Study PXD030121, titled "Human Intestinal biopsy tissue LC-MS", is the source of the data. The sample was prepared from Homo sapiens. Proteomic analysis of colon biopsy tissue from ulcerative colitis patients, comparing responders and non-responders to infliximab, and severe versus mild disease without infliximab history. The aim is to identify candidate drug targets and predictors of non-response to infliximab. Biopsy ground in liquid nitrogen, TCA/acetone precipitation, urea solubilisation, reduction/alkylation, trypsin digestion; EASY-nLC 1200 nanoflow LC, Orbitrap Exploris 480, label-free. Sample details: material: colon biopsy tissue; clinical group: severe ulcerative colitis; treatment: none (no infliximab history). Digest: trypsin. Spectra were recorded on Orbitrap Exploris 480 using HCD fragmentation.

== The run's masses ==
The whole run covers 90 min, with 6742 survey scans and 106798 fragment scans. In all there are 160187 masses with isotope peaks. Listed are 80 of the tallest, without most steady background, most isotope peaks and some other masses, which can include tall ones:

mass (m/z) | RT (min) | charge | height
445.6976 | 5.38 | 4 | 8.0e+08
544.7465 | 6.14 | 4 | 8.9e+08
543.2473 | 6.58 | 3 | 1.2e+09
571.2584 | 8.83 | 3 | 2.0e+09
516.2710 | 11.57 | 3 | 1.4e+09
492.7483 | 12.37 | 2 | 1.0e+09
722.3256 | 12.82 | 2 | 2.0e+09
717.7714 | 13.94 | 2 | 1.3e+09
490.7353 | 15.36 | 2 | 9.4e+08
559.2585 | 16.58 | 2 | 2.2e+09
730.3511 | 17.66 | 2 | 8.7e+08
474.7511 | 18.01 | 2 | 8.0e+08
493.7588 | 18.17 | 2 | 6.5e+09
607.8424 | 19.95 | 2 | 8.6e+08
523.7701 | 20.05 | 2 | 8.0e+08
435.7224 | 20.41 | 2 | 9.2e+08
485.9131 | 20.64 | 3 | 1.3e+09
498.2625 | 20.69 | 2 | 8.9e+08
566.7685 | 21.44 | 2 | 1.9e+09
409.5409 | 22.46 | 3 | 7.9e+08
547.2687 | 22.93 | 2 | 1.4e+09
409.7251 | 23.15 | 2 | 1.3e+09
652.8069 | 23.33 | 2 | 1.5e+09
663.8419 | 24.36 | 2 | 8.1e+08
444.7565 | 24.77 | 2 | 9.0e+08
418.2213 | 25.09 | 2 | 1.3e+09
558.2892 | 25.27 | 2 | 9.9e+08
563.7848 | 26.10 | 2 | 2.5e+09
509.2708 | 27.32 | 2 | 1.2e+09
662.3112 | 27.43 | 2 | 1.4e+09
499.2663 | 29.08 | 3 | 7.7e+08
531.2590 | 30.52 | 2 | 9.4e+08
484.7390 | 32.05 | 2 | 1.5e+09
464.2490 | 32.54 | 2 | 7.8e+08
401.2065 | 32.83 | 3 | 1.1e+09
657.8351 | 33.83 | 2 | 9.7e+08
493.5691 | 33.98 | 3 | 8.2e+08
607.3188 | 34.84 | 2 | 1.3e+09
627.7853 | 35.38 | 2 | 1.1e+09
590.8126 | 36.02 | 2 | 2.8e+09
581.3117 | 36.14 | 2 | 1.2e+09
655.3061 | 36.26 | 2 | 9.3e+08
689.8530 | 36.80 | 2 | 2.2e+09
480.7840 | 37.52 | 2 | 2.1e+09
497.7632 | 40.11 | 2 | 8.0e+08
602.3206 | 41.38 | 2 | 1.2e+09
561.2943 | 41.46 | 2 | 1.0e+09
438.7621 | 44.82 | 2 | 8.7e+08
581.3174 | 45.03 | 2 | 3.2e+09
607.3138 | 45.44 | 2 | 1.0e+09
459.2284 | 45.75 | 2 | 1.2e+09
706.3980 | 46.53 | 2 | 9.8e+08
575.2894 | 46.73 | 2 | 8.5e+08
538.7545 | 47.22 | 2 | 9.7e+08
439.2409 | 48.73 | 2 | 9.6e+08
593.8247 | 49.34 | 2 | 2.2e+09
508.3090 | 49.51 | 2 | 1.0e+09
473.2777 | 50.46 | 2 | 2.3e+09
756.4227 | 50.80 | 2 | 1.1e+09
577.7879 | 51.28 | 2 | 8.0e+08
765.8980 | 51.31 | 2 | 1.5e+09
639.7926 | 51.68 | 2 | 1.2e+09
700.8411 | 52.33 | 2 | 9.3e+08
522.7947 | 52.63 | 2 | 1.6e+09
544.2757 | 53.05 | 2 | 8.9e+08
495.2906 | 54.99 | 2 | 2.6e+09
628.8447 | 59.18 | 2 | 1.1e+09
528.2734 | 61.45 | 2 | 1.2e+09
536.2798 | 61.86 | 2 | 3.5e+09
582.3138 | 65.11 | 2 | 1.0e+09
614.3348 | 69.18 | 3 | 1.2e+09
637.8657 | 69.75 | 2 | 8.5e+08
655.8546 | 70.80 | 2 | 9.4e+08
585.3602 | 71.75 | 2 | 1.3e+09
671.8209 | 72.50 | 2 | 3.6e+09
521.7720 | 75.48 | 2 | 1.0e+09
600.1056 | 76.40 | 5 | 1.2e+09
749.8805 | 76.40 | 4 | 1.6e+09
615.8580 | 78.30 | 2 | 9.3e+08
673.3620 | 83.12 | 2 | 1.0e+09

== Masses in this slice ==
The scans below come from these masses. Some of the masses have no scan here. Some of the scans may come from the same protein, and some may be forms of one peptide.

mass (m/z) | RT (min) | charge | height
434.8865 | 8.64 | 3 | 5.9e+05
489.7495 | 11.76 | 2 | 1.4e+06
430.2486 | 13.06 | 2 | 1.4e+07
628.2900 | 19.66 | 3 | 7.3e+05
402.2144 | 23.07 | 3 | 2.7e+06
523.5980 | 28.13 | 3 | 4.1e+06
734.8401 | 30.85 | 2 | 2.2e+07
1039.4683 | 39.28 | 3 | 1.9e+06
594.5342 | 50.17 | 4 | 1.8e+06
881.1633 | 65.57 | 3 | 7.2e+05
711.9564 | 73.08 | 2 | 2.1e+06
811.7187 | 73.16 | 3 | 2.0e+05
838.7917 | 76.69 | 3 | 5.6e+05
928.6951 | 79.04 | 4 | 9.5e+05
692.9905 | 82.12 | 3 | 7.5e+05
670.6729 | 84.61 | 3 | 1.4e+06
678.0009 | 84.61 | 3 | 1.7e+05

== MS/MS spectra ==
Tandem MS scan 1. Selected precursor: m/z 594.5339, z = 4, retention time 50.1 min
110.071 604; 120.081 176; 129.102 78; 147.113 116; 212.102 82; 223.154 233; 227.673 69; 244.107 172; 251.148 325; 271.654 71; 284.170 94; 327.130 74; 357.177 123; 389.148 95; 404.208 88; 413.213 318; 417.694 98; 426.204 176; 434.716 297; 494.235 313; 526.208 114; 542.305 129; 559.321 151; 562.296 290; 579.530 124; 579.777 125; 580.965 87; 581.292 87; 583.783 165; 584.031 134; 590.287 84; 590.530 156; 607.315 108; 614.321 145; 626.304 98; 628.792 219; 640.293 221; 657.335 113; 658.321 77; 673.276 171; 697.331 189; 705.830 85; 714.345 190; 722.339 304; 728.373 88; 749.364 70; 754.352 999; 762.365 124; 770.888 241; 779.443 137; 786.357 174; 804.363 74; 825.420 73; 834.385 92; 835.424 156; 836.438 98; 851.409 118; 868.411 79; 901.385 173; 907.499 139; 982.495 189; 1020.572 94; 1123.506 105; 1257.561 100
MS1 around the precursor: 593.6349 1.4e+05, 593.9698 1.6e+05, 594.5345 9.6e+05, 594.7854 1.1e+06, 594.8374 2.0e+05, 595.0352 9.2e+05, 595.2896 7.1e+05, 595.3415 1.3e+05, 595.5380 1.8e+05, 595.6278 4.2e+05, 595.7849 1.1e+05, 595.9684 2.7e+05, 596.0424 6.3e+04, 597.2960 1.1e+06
Fragment assignments: {"y1 +K": 147.11, "y2 +H": 284.17, "y4 +SK(+43.01)": 542.31, "y4²⁺": 271.65, "y5 +D": 657.34, "y7 +PN": 868.41, "y7²⁺": 434.72, "y10²⁺ +C(+57.02)ID": 628.79, "b2 +HL": 251.15, "b4 +NE": 494.24, "b5 +I": 607.32, "b6 +D": 722.34, "b7 +L": 835.42, "b8 +F": 982.50, "b10²⁺ +HC(+57.02)": 640.29, "b12²⁺ +ID": 754.35, "y1-H2O": 129.10, "y7-NH3": 851.41, "y7-NH3²⁺": 426.20, "a2": 223.15, "prec-NH3⁴⁺": 590.29, "PN internal": 212.10, "DPN internal": 327.13, "LNE internal": 357.18, "C(+57.02)ID internal": 389.15, "HC(+57.02)ID internal": 526.21, "imm. H": 110.07, "imm. F": 120.08}
First choice: HLNEIDLFHC(+57.02)IDPNDSK(+43.01)HK [0.90]
Protein: Prostaglandin E synthase 3 (PTGES3, Q15185)

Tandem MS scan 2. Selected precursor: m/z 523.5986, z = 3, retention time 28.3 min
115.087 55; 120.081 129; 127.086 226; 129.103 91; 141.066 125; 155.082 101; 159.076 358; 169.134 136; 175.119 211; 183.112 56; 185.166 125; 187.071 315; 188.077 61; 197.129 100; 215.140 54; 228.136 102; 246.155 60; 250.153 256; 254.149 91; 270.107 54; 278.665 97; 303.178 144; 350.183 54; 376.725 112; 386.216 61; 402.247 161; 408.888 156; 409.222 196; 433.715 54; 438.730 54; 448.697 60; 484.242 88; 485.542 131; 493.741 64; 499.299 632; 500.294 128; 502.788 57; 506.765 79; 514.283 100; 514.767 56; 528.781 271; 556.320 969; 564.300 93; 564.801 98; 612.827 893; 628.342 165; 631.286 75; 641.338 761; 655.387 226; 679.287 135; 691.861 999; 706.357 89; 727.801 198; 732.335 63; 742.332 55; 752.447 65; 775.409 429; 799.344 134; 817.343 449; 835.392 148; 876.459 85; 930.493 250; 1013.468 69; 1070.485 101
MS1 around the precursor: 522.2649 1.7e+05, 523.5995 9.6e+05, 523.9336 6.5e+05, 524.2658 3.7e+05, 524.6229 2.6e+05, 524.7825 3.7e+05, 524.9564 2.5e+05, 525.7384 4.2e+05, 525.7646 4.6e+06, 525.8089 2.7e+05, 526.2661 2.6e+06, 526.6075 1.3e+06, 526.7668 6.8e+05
Fragment assignments: no ion series assigned
First choice: not identified

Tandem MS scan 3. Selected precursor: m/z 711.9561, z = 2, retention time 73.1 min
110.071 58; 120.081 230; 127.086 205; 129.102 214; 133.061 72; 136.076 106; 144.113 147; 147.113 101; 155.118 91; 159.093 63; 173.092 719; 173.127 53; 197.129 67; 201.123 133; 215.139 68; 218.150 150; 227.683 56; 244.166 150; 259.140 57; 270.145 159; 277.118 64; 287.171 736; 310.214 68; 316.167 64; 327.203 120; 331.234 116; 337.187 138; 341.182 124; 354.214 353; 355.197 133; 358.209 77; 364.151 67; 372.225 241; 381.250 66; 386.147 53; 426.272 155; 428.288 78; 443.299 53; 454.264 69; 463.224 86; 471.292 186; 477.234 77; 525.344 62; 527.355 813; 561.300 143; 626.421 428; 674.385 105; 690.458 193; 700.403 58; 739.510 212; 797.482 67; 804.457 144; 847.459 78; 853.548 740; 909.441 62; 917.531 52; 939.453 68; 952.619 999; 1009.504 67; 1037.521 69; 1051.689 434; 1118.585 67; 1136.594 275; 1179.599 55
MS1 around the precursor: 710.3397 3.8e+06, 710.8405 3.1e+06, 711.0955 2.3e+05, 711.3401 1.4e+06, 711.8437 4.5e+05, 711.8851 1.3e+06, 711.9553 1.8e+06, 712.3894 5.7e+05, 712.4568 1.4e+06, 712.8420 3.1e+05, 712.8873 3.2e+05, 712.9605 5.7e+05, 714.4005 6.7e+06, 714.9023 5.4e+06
Fragment assignments: {"y1 +K": 147.11, "y2 +A": 218.15, "y3 +I": 331.23, "y5 +PV": 527.36, "y6 +V": 626.42, "y7 +I": 739.51, "y8 +N": 853.55, "y9 +V": 952.62, "y10 +V": 1051.69, "b2 +LS": 201.12, "b3 +K(+43.01)": 372.23, "b4 +V": 471.29, "b7 +VNI": 797.48, "y1-H2O": 129.10, "b3-H2O": 354.21, "b3-NH3": 355.20, "b4-NH3": 454.26, "a2": 173.13, "a4": 443.30, "VP internal": 197.13, "SK(+43.01) internal": 259.14, "IVP internal": 310.21, "VNI internal": 327.20, "SK(+43.01)V internal": 358.21, "PVIA internal": 381.25, "VVNI internal": 426.27}
First choice: LSK(+43.01)VVNIVPVIAK [0.90]
Protein: Septin-9 (SEPTIN9, Q9UHD8)

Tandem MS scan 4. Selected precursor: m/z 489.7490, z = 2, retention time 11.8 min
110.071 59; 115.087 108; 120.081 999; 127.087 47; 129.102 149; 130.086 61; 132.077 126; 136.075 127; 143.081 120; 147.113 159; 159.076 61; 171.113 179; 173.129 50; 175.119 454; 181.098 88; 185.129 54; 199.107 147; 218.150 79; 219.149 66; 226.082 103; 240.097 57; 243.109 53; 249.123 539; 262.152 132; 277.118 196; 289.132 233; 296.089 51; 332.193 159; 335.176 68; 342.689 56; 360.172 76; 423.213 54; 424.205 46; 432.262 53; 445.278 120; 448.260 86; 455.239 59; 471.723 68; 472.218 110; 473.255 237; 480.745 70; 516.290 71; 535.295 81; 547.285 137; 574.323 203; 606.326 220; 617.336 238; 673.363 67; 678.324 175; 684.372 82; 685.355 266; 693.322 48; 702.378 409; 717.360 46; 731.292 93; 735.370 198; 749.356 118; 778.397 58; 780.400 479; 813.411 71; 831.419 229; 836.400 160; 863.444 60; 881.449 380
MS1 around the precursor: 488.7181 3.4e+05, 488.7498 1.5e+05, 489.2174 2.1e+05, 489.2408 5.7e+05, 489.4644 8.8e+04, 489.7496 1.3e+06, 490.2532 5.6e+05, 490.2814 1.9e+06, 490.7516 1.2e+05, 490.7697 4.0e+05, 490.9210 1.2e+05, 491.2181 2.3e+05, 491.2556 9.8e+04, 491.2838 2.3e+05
Fragment assignments: {"y1 +K": 147.11, "y2 +A": 218.15, "y3 +N": 332.19, "y4 +I": 445.28, "y5 +E": 574.32, "y6 +Q": 702.38, "y7 +E": 831.42, "b2 +FE": 277.12, "y1-H2O": 129.10, "y1-NH3": 130.09, "y6-H2O": 684.37, "y6-NH3": 685.36, "y6-H2O²⁺": 342.69, "y7-H2O": 813.41, "a2": 249.12, "prec-H2O²⁺": 480.75, "imm. F": 120.08}
First choice: FEQEINAK [0.99]
Protein: Serine/threonine-protein kinase 10 (STK10, O94804)

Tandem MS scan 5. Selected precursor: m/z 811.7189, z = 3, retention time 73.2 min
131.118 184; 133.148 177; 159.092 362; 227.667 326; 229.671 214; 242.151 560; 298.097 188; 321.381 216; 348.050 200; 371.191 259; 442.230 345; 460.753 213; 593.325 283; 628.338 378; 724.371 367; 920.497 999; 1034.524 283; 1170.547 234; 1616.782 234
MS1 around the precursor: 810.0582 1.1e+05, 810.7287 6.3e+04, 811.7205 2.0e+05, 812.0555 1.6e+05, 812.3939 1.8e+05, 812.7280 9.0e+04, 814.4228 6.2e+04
Fragment assignments: {"y5": 593.33, "y6 +M": 724.37, "y8 +PV": 920.50, "y8²⁺": 460.75, "y9 +N": 1034.52, "b2 +LQ": 242.15, "b3 +E": 371.19, "b4 +A": 442.23, "imm. W": 159.09}
First choice: LQEAPSSSPDSWNNPVMMTLTK [0.90]
Protein: cGMP-inhibited 3',5'-cyclic phosphodiesterase 3A (PDE3A, Q14432)

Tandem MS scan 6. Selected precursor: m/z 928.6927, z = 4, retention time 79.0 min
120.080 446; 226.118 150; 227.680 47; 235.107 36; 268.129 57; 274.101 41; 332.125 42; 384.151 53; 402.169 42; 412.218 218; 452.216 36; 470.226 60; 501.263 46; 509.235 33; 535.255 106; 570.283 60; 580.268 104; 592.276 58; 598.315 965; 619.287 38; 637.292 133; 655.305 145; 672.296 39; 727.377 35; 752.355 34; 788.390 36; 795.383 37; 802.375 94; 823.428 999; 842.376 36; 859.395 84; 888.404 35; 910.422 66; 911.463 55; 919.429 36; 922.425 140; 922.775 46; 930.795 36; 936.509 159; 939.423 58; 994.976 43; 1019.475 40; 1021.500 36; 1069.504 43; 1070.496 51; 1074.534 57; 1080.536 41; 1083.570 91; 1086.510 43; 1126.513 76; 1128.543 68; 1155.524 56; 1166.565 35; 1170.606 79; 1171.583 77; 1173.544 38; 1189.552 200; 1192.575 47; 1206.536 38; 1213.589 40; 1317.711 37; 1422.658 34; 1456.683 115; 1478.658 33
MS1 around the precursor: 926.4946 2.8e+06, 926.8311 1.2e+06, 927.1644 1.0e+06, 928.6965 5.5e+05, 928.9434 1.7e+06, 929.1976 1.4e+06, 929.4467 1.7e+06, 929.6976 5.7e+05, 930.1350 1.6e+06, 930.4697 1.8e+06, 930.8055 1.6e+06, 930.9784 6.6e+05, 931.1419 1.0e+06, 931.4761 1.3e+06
Fragment assignments: {"y4": 501.26, "y5 +P": 598.32, "y7 +PQ": 823.43, "y7²⁺": 412.22, "y8 +L": 936.51, "y9 +F": 1083.57, "y10 +S": 1170.61, "y18²⁺": 994.98, "y21²⁺ +PP(+15.99)G": 1128.54, "y23²⁺ +P(+15.99)G": 1213.59, "b3 +TGD": 274.10, "b5 +AG": 402.17, "b8 +PVG": 655.31, "b9 +P": 752.36, "b11 +P(+15.99)G": 922.43, "b12 +P": 1019.48, "b14 +P(+15.99)G": 1189.55, "b17 +PP(+15.99)G": 1456.68, "b5-H2O": 384.15, "b7-H2O": 580.27, "b8-H2O": 637.29, "PQ internal": 226.12, "FS internal": 235.11, "GPP(+15.99) internal": 268.13, "PPQE internal": 452.22, "imm. F": 120.08}
First choice: TGDAGPVGPP(+15.99)GPP(+15.99)GPP(+15.99)GPP(+15.99)GPPSAGFDFSFLPQPPQEK [0.35]
Protein: Collagen alpha-1(I) chain (COL1A1, P02452), if the peptide is right

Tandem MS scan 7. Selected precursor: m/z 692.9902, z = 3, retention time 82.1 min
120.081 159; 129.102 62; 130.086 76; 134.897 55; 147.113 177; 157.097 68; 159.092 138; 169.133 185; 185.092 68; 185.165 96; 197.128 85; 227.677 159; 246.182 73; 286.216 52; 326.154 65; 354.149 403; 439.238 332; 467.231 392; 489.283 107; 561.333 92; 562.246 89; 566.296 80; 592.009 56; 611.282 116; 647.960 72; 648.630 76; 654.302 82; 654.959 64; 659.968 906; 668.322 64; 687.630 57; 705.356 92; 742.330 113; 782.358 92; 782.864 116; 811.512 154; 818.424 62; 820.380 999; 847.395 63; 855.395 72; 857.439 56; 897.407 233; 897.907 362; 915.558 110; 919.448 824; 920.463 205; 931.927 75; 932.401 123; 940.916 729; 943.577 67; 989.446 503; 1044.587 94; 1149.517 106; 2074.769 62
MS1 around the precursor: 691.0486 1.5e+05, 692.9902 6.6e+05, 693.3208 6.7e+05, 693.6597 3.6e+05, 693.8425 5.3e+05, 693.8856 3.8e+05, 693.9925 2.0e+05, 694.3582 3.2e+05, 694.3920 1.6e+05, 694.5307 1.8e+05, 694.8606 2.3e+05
Fragment assignments: {"y1 +K": 147.11, "y5": 611.28, "y6 +M": 742.33, "y7 +L": 855.40, "y14²⁺": 782.36, "y16²⁺ +TE": 897.41, "y17²⁺ +S": 940.92, "y18²⁺ +P": 989.45, "y18³⁺": 659.97, "b2 +VP": 197.13, "y1-H2O": 129.10, "y1-NH3": 130.09, "y17-H2O²⁺": 931.93, "y17-NH3²⁺": 932.40, "a2": 169.13, "imm. F": 120.08, "y14²⁺ isotope": 782.86, "y16²⁺ isotope": 897.91}
First choice: VPSTETEALASNLMGMFEK with a sodium ion in place of a proton (+21.982 Da); the site is not settled [0.40]
Protein: Rab GDP dissociation inhibitor alpha (GDI1, P31150), if the peptide is right

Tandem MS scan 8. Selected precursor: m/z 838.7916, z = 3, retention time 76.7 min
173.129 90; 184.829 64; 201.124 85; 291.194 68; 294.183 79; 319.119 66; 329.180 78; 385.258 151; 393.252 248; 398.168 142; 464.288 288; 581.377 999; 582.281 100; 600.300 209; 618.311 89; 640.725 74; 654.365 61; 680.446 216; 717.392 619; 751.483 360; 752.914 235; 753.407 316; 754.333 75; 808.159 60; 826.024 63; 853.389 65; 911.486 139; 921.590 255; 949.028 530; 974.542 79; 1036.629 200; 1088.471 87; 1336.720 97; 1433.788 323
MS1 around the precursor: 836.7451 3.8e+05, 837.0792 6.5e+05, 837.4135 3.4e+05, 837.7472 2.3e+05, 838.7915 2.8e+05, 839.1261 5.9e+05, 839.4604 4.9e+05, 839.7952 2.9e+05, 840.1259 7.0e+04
Fragment assignments: {"y3 +PLR": 385.26, "y5 +PV": 581.38, "y5²⁺": 291.19, "y6 +V": 680.45, "y7 +A": 751.48, "y9 +GL": 921.59, "y10 +N(+0.98)": 1036.63, "y13 +GNE": 1336.72, "y14 +P": 1433.79, "y14²⁺": 717.39, "y15²⁺ +A": 752.91, "y19²⁺": 949.03, "b2 +SL": 201.12, "b3 +Q": 329.18, "b6 +TTS": 618.31, "b9 +PPV": 911.49, "b6-H2O": 600.30, "a2": 173.13, "PPV internal": 294.18, "PPVV internal": 393.25, "PGNE internal": 398.17, "PPVVA internal": 464.29}
First choice: SLQTTSPPVVAPGNEN(+0.98)GLAVPVPLR [0.98]
Protein: Serine/threonine-protein kinase 10 (STK10, O94804)

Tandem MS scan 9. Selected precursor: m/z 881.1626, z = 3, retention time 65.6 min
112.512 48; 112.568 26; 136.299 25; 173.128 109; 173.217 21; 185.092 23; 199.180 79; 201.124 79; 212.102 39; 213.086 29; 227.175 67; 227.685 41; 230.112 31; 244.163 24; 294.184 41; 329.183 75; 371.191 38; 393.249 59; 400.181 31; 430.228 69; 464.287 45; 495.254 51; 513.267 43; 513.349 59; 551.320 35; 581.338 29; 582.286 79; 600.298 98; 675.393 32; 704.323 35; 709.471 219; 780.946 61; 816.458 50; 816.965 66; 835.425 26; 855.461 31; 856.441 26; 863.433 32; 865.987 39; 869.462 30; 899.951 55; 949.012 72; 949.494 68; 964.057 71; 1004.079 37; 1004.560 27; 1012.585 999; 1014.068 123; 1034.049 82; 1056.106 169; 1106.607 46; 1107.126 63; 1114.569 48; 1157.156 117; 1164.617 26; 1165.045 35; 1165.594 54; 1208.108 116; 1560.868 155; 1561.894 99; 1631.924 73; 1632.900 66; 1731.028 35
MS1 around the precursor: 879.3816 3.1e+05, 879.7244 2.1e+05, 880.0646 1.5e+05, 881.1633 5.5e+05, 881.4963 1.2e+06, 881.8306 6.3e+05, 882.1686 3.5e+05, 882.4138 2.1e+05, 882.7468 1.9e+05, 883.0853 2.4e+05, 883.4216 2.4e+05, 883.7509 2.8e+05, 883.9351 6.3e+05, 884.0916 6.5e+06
Compared with scan 8, the neutral mass is about 127.11 Da heavier. Recurring here: that scan's b2 and b3. Moved by the same mass, divided by the ion's charge: that scan's y14 to 1560.87 (y15 here), y14²⁺ to 780.95 (y15²⁺ here), y15²⁺ to 816.46 (y16²⁺ here), y19²⁺ to 1012.59 (y20²⁺ here).
Fragment assignments: {"y4": 513.35, "y6 +PV": 709.47, "y15": 1560.87, "y15²⁺": 780.95, "y16 +A": 1631.92, "y16²⁺": 816.46, "y17²⁺ +V": 865.99, "y19²⁺ +PV": 964.06, "y20²⁺ +P": 1012.59, "y21²⁺ +S": 1056.11, "y22²⁺ +T": 1106.61, "y23²⁺ +T": 1157.16, "b2 +SL": 201.12, "b3 +Q": 329.18, "b4 +T": 430.23, "y20-NH3²⁺": 1004.08, "b5-H2O": 513.27, "b6-H2O": 600.30, "a2": 173.13, "SP internal": 185.09, "QT-H2O internal": 212.10, "QT internal": 230.11, "PPVV internal": 393.25, "PPVVA internal": 464.29, "y16²⁺ isotope": 816.97}
First choice: SLQTTSPPVVAPGNENGLAVPVPLRK [0.90]
Protein: Serine/threonine-protein kinase 10 (STK10, O94804)

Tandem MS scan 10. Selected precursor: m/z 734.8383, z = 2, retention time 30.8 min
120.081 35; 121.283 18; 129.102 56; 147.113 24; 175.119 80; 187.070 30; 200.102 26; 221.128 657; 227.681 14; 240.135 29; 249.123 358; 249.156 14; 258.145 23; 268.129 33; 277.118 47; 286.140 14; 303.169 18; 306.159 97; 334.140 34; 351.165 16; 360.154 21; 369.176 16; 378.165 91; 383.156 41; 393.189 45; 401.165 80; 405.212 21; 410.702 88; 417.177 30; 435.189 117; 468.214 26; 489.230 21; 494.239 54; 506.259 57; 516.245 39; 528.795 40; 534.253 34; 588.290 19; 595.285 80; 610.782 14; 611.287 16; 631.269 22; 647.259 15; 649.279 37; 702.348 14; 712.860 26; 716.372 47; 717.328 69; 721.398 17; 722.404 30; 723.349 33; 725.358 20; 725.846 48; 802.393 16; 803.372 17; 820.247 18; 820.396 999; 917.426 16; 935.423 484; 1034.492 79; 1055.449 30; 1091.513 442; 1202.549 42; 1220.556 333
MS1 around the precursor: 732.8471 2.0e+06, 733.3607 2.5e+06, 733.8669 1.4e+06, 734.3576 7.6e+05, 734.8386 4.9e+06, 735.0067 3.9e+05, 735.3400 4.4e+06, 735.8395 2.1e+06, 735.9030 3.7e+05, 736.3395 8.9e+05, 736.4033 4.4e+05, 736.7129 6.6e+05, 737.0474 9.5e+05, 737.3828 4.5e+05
Fragment assignments: {"y1 +R": 175.12, "y2 +M": 306.16, "y3 +S": 393.19, "y4 +T": 494.24, "y5 +T": 595.29, "y6 +Q": 723.35, "y7 +P": 820.40, "y7²⁺": 410.70, "y8 +D": 935.42, "y8²⁺": 468.21, "y9 +V": 1034.49, "y10 +G": 1091.51, "y11 +E": 1220.56, "y11²⁺": 610.78, "b2 +TF": 249.12, "b3 +E": 378.17, "b4 +G": 435.19, "b5 +V": 534.25, "b6 +D": 649.28, "y7-H2O": 802.39, "y7-NH3": 803.37, "y11-H2O": 1202.55, "b3-H2O": 360.15, "b4-H2O": 417.18, "b5-H2O": 516.25, "b6-H2O": 631.27, "a2": 221.13, "a5": 506.26, "EG internal": 187.07, "EGV-H2O internal": 268.13, "FE internal": 277.12, "EGV internal": 286.14, "FEG internal": 334.14, "GVDP internal": 369.18, "EGVD internal": 401.17, "imm. F": 120.08, "y11²⁺ isotope": 611.29}
First choice: TFEGVDPQTTSMR [0.99]
Protein: Rab GDP dissociation inhibitor alpha (GDI1, P31150)

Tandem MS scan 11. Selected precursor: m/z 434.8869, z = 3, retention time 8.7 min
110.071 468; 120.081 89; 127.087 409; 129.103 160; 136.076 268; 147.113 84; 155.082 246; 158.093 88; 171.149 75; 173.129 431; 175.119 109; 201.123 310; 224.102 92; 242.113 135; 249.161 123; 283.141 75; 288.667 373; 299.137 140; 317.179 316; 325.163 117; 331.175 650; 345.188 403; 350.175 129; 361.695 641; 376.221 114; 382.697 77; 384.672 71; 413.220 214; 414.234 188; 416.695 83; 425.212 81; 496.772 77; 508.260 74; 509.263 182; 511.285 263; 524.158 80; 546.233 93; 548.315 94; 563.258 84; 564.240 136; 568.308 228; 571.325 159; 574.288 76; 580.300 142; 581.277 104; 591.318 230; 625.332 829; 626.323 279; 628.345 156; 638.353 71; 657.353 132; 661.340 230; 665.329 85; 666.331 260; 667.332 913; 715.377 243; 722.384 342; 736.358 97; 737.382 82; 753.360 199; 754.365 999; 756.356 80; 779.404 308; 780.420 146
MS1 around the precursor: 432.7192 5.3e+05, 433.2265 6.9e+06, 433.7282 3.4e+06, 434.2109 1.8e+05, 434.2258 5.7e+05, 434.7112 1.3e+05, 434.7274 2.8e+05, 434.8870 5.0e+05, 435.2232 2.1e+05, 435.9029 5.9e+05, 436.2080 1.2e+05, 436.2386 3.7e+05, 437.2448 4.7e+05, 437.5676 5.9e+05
Fragment assignments: {"y1 +K": 147.11, "y4 +P(+15.99)GP": 414.23, "y5 +P": 511.29, "y6 +G": 568.31, "y7 +G": 625.33, "y8 +P": 722.38, "y8²⁺": 361.70, "y9 +G": 779.40, "b2 +GP": 155.08, "b3 +S": 242.11, "b4 +G": 299.14, "b7 +PQG": 581.28, "y1-H2O": 129.10, "b3-H2O": 224.10, "b7-H2O": 563.26, "b7-NH3": 564.24, "a2": 127.09, "GPQ internal": 283.14}
First choice: GPSGPQGPGGPP(+15.99)GPK [0.55]; GPSGPQGPGGPPGP(+15.99)K [0.20]
Protein: Collagen alpha-1(I) chain (COL1A1, P02452), if the peptide is right

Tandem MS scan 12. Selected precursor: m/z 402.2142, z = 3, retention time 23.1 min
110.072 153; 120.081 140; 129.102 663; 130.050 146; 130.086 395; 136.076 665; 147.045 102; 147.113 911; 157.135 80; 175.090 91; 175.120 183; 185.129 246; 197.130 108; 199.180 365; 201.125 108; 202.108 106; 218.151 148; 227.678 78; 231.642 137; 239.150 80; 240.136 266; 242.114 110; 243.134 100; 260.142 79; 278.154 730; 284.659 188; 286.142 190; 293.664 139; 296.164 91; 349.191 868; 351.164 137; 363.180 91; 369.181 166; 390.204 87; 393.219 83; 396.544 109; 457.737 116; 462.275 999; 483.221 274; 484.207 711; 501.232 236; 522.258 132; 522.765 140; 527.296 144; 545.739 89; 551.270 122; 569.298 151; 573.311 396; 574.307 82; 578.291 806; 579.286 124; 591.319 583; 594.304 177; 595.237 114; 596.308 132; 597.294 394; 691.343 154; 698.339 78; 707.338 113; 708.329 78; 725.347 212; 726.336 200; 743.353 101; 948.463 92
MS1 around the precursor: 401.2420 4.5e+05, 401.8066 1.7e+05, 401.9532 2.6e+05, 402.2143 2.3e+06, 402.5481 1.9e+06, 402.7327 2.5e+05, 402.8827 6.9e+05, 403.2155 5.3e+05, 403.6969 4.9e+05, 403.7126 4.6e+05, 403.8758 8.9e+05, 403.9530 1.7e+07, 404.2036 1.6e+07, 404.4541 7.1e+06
Fragment assignments: {"y1 +K": 147.11, "y2 +M": 278.15, "y3 +A": 349.19, "y4 +L": 462.28, "y4²⁺": 231.64, "y5 +E": 591.32, "y5²⁺": 296.16, "y8 +EDL": 948.46, "b4": 501.23, "b6 +LE": 743.35, "y1-H2O": 129.10, "y1-NH3": 130.09, "y2-H2O": 260.14, "y5-H2O": 573.31, "b2-H2O": 239.15, "b2-NH3": 240.14, "b3-NH3": 369.18, "b4-H2O": 483.22, "b4-NH3": 484.21, "b4-H2O²⁺": 242.11, "b5-H2O": 596.31, "b5-NH3": 597.29, "b6-H2O": 725.35, "b6-NH3": 726.34, "b6-H2O²⁺": 363.18, "LA-CO internal": 157.14, "LA internal": 185.13, "LE internal": 243.13}
First choice: QKEDLELAMK [0.99]
Protein: Serine/threonine-protein kinase 10 (STK10, O94804)

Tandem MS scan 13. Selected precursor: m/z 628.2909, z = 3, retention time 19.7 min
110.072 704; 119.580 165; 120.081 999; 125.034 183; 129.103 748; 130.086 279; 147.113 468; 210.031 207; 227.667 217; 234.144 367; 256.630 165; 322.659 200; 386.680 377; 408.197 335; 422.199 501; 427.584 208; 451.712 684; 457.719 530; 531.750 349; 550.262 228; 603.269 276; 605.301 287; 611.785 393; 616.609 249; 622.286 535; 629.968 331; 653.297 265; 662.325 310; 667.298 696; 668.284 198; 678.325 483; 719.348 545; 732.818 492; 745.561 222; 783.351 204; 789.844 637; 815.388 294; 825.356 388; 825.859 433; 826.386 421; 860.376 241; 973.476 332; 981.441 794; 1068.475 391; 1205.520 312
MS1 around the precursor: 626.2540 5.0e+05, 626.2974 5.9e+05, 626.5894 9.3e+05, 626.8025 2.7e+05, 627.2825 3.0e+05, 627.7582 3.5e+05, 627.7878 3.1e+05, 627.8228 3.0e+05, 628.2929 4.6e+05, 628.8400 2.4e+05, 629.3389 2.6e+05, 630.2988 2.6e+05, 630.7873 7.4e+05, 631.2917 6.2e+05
Fragment assignments: {"y1 +K": 147.11, "y2 +S": 234.14, "y5 +MNA": 550.26, "y6 +Q": 678.33, "y7 +H": 815.39, "y7²⁺": 408.20, "y8²⁺ +S": 451.71, "b5": 605.30, "b6 +G": 662.33, "b7 +G": 719.35, "b9 +FD": 981.44, "b10 +S": 1068.48, "b11 +H": 1205.52, "b11²⁺": 603.27, "b12²⁺ +Q": 667.30, "b13²⁺ +M": 732.82, "b14²⁺ +N": 789.84, "b15²⁺ +A": 825.36, "y1-H2O": 129.10, "y1-NH3": 130.09, "b6-H2O²⁺": 322.66, "b16-NH3²⁺": 860.38, "prec-H2O³⁺": 622.29, "imm. H": 110.07, "imm. F": 120.08, "b15²⁺ isotope": 825.86}
First choice: RAETFGGFDSHQMNASK [0.99]
Protein: A-kinase anchor protein 13 (AKAP13, Q12802)

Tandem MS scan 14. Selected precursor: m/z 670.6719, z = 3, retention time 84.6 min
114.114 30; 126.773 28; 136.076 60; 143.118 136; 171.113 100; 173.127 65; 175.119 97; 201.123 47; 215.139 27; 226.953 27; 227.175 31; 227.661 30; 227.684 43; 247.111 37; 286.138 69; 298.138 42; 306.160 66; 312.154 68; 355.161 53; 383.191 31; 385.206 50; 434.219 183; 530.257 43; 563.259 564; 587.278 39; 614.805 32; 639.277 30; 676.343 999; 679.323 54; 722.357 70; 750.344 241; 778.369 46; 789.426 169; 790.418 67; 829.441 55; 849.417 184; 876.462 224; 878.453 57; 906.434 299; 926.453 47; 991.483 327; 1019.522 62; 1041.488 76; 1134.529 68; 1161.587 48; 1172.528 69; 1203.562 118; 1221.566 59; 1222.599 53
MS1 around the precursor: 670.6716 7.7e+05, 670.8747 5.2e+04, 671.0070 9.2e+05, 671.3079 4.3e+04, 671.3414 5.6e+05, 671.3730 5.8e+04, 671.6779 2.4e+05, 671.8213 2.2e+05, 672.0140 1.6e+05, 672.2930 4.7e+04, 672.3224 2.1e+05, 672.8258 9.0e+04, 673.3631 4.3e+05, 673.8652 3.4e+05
Fragment assignments: {"y1 +R": 175.12, "y2 +M": 306.16, "y3 +Q": 434.22, "y4 +E": 563.26, "y5 +L": 676.34, "y6 +I": 789.43, "y7 +S": 876.46, "y8 +D": 991.48, "y10 +GI": 1161.59, "b4": 383.19, "b5 +F": 530.26, "b6 +G": 587.28, "b7 +Y": 750.34, "b8 +V": 849.42, "b9 +G": 906.43, "b10 +I": 1019.52, "b11 +D": 1134.53, "b12 +S": 1221.57, "b12-H2O": 1203.56, "GI-CO internal": 143.12, "GI internal": 171.11, "SI-CO internal": 173.13, "SI internal": 201.12, "IL internal": 227.18, "GID internal": 286.14, "PVD internal": 312.15, "VGID internal": 385.21, "imm. Y": 136.08}
First choice: APVDFGYVGIDSILEQMR [0.99]
Protein: Septin-9 (SEPTIN9, Q9UHD8)

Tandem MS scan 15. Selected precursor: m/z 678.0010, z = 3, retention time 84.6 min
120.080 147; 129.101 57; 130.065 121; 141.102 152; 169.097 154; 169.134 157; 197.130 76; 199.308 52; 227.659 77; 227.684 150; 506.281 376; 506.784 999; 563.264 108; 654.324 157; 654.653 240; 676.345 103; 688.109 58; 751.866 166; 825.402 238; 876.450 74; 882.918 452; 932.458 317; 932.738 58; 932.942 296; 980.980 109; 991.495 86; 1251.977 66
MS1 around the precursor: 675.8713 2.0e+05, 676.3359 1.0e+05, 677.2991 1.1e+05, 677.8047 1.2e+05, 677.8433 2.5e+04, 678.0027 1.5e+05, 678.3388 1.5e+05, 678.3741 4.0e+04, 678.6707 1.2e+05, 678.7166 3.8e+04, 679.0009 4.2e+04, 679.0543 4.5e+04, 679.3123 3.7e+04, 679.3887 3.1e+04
Fragment assignments: {"y4": 563.26, "y5 +L": 676.35, "y7 +SI": 876.45, "y13²⁺": 751.87, "y14²⁺ +F": 825.40, "y15²⁺ +D": 882.92, "y16²⁺ +V": 932.46, "y17²⁺ +P": 980.98, "y17³⁺": 654.32, "b2 +AP": 169.10, "a2": 141.10, "PV-CO internal": 169.13, "PV internal": 197.13, "imm. F": 120.08, "y17³⁺ isotope": 654.65}
First choice: APVDFGYVGIDSILEQMR with a sodium ion in place of a proton (+21.982 Da); the site is not settled [0.40]
Protein: Septin-9 (SEPTIN9, Q9UHD8), if the peptide is right

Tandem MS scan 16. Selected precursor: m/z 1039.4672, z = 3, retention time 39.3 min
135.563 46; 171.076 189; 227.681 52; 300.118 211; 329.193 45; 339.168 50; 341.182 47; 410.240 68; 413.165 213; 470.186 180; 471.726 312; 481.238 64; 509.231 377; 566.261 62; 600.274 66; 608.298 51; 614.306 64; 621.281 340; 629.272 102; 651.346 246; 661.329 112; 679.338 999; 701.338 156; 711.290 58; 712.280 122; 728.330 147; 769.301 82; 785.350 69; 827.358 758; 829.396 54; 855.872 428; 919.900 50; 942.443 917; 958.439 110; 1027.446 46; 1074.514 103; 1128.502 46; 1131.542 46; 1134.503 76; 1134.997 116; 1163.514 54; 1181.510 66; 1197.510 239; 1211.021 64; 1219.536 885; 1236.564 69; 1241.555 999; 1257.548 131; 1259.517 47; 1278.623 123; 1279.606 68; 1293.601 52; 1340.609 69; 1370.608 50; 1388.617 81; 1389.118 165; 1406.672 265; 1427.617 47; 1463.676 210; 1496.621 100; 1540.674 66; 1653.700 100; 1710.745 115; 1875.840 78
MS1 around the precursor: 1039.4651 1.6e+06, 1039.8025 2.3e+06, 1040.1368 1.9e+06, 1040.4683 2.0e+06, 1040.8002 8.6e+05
Fragment assignments: {"y3 +GPR": 329.19, "y6 +GPM": 614.31, "y7 +S": 701.34, "y9 +GA": 829.40, "y10 +P(+15.99)": 942.44, "y10²⁺": 471.73, "y12 +GE": 1128.50, "y13 +P(+15.99)": 1241.56, "y13²⁺": 621.28, "y14 +E": 1370.61, "y15 +G": 1427.62, "y16 +P(+15.99)": 1540.67, "y17 +P(+15.99)": 1653.70, "y17²⁺": 827.36, "y18 +G": 1710.75, "y18²⁺": 855.87, "y19²⁺ +Q": 919.90, "y23²⁺": 1134.50, "y25²⁺ +P(+15.99)G": 1219.54, "y29²⁺": 1388.62, "b4": 341.18, "b7 +PP(+15.99)G": 608.30, "b8 +A": 679.34, "b12": 1074.51, "b13 +G": 1131.54, "b14 +F": 1278.62, "b15 +Q": 1406.67, "b16 +G": 1463.68, "b20": 1875.84, "y25-NH3²⁺": 1211.02, "b8-H2O": 661.33, "a8": 651.35, "P(+15.99)G internal": 171.08, "P(+15.99)GE internal": 300.12, "PP(+15.99)GA internal": 339.17, "P(+15.99)P(+15.99)GE internal": 413.17, "P(+15.99)GEP(+15.99)G internal": 470.19, "P(+15.99)GPP(+15.99)GA internal": 509.23, "P(+15.99)GPQGF internal": 600.27, "y23²⁺ isotope": 1135.00, "y29²⁺ isotope": 1389.12}
First choice: GLP(+15.99)GPP(+15.99)GAP(+15.99)GPQGFQGP(+15.99)P(+15.99)GEP(+15.99)GEP(+15.99)GASGPMGPR [0.75]
Protein: Collagen alpha-1(I) chain (COL1A1, P02452), if the peptide is right

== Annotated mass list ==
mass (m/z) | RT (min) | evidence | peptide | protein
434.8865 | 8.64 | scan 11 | GPSGPQGPGGPP(+15.99)GPK (uncertain) | COL1A1, if the peptide is right
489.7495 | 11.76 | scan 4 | FEQEINAK | STK10
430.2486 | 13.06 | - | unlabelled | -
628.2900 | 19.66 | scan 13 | RAETFGGFDSHQMNASK | AKAP13
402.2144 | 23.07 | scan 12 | QKEDLELAMK | STK10
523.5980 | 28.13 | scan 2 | unlabelled | -
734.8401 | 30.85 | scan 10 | TFEGVDPQTTSMR | GDI1
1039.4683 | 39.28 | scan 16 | GLP(+15.99)GPP(+15.99)GAP(+15.99)GPQGFQGP(+15.99)P(+15.99)GEP(+15.99)GEP(+15.99)GASGPMGPR (uncertain) | COL1A1, if the peptide is right
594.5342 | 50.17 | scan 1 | HLNEIDLFHC(+57.02)IDPNDSK(+43.01)HK | PTGES3
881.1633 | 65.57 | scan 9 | SLQTTSPPVVAPGNENGLAVPVPLRK | STK10
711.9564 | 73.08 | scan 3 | LSK(+43.01)VVNIVPVIAK | SEPTIN9
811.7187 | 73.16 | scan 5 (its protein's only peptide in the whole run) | LQEAPSSSPDSWNNPVMMTLTK | PDE3A (rests on one peptide)
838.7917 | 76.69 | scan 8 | SLQTTSPPVVAPGNEN(+0.98)GLAVPVPLR | STK10
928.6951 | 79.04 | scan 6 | TGDAGPVGPP(+15.99)GPP(+15.99)GPP(+15.99)GPP(+15.99)GPPSAGFDFSFLPQPPQEK (only a guess) | COL1A1, if the peptide is right
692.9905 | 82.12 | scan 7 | VPSTETEALASNLMGMFEK + a sodium ion in place of a proton (+21.982 Da) (site open) (only a guess) | GDI1, if the peptide is right
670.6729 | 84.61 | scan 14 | APVDFGYVGIDSILEQMR | SEPTIN9
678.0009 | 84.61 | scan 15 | APVDFGYVGIDSILEQMR + a sodium ion in place of a proton (+21.982 Da) (site open) (only a guess) | SEPTIN9, if the peptide is right

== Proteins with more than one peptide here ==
- Scans 3 and 14: 2 peptides of Septin-9 (SEPTIN9, Q9UHD8). These scans cover residues 272-289 and 433-445 of its 586 residues. Scan 15 may belong here too.
- Scans 4, 8, 9 and 12: 4 peptides of Serine/threonine-protein kinase 10 (STK10, O94804). These scans cover residues 387-412, 598-605 and 702-711 of its 968 residues.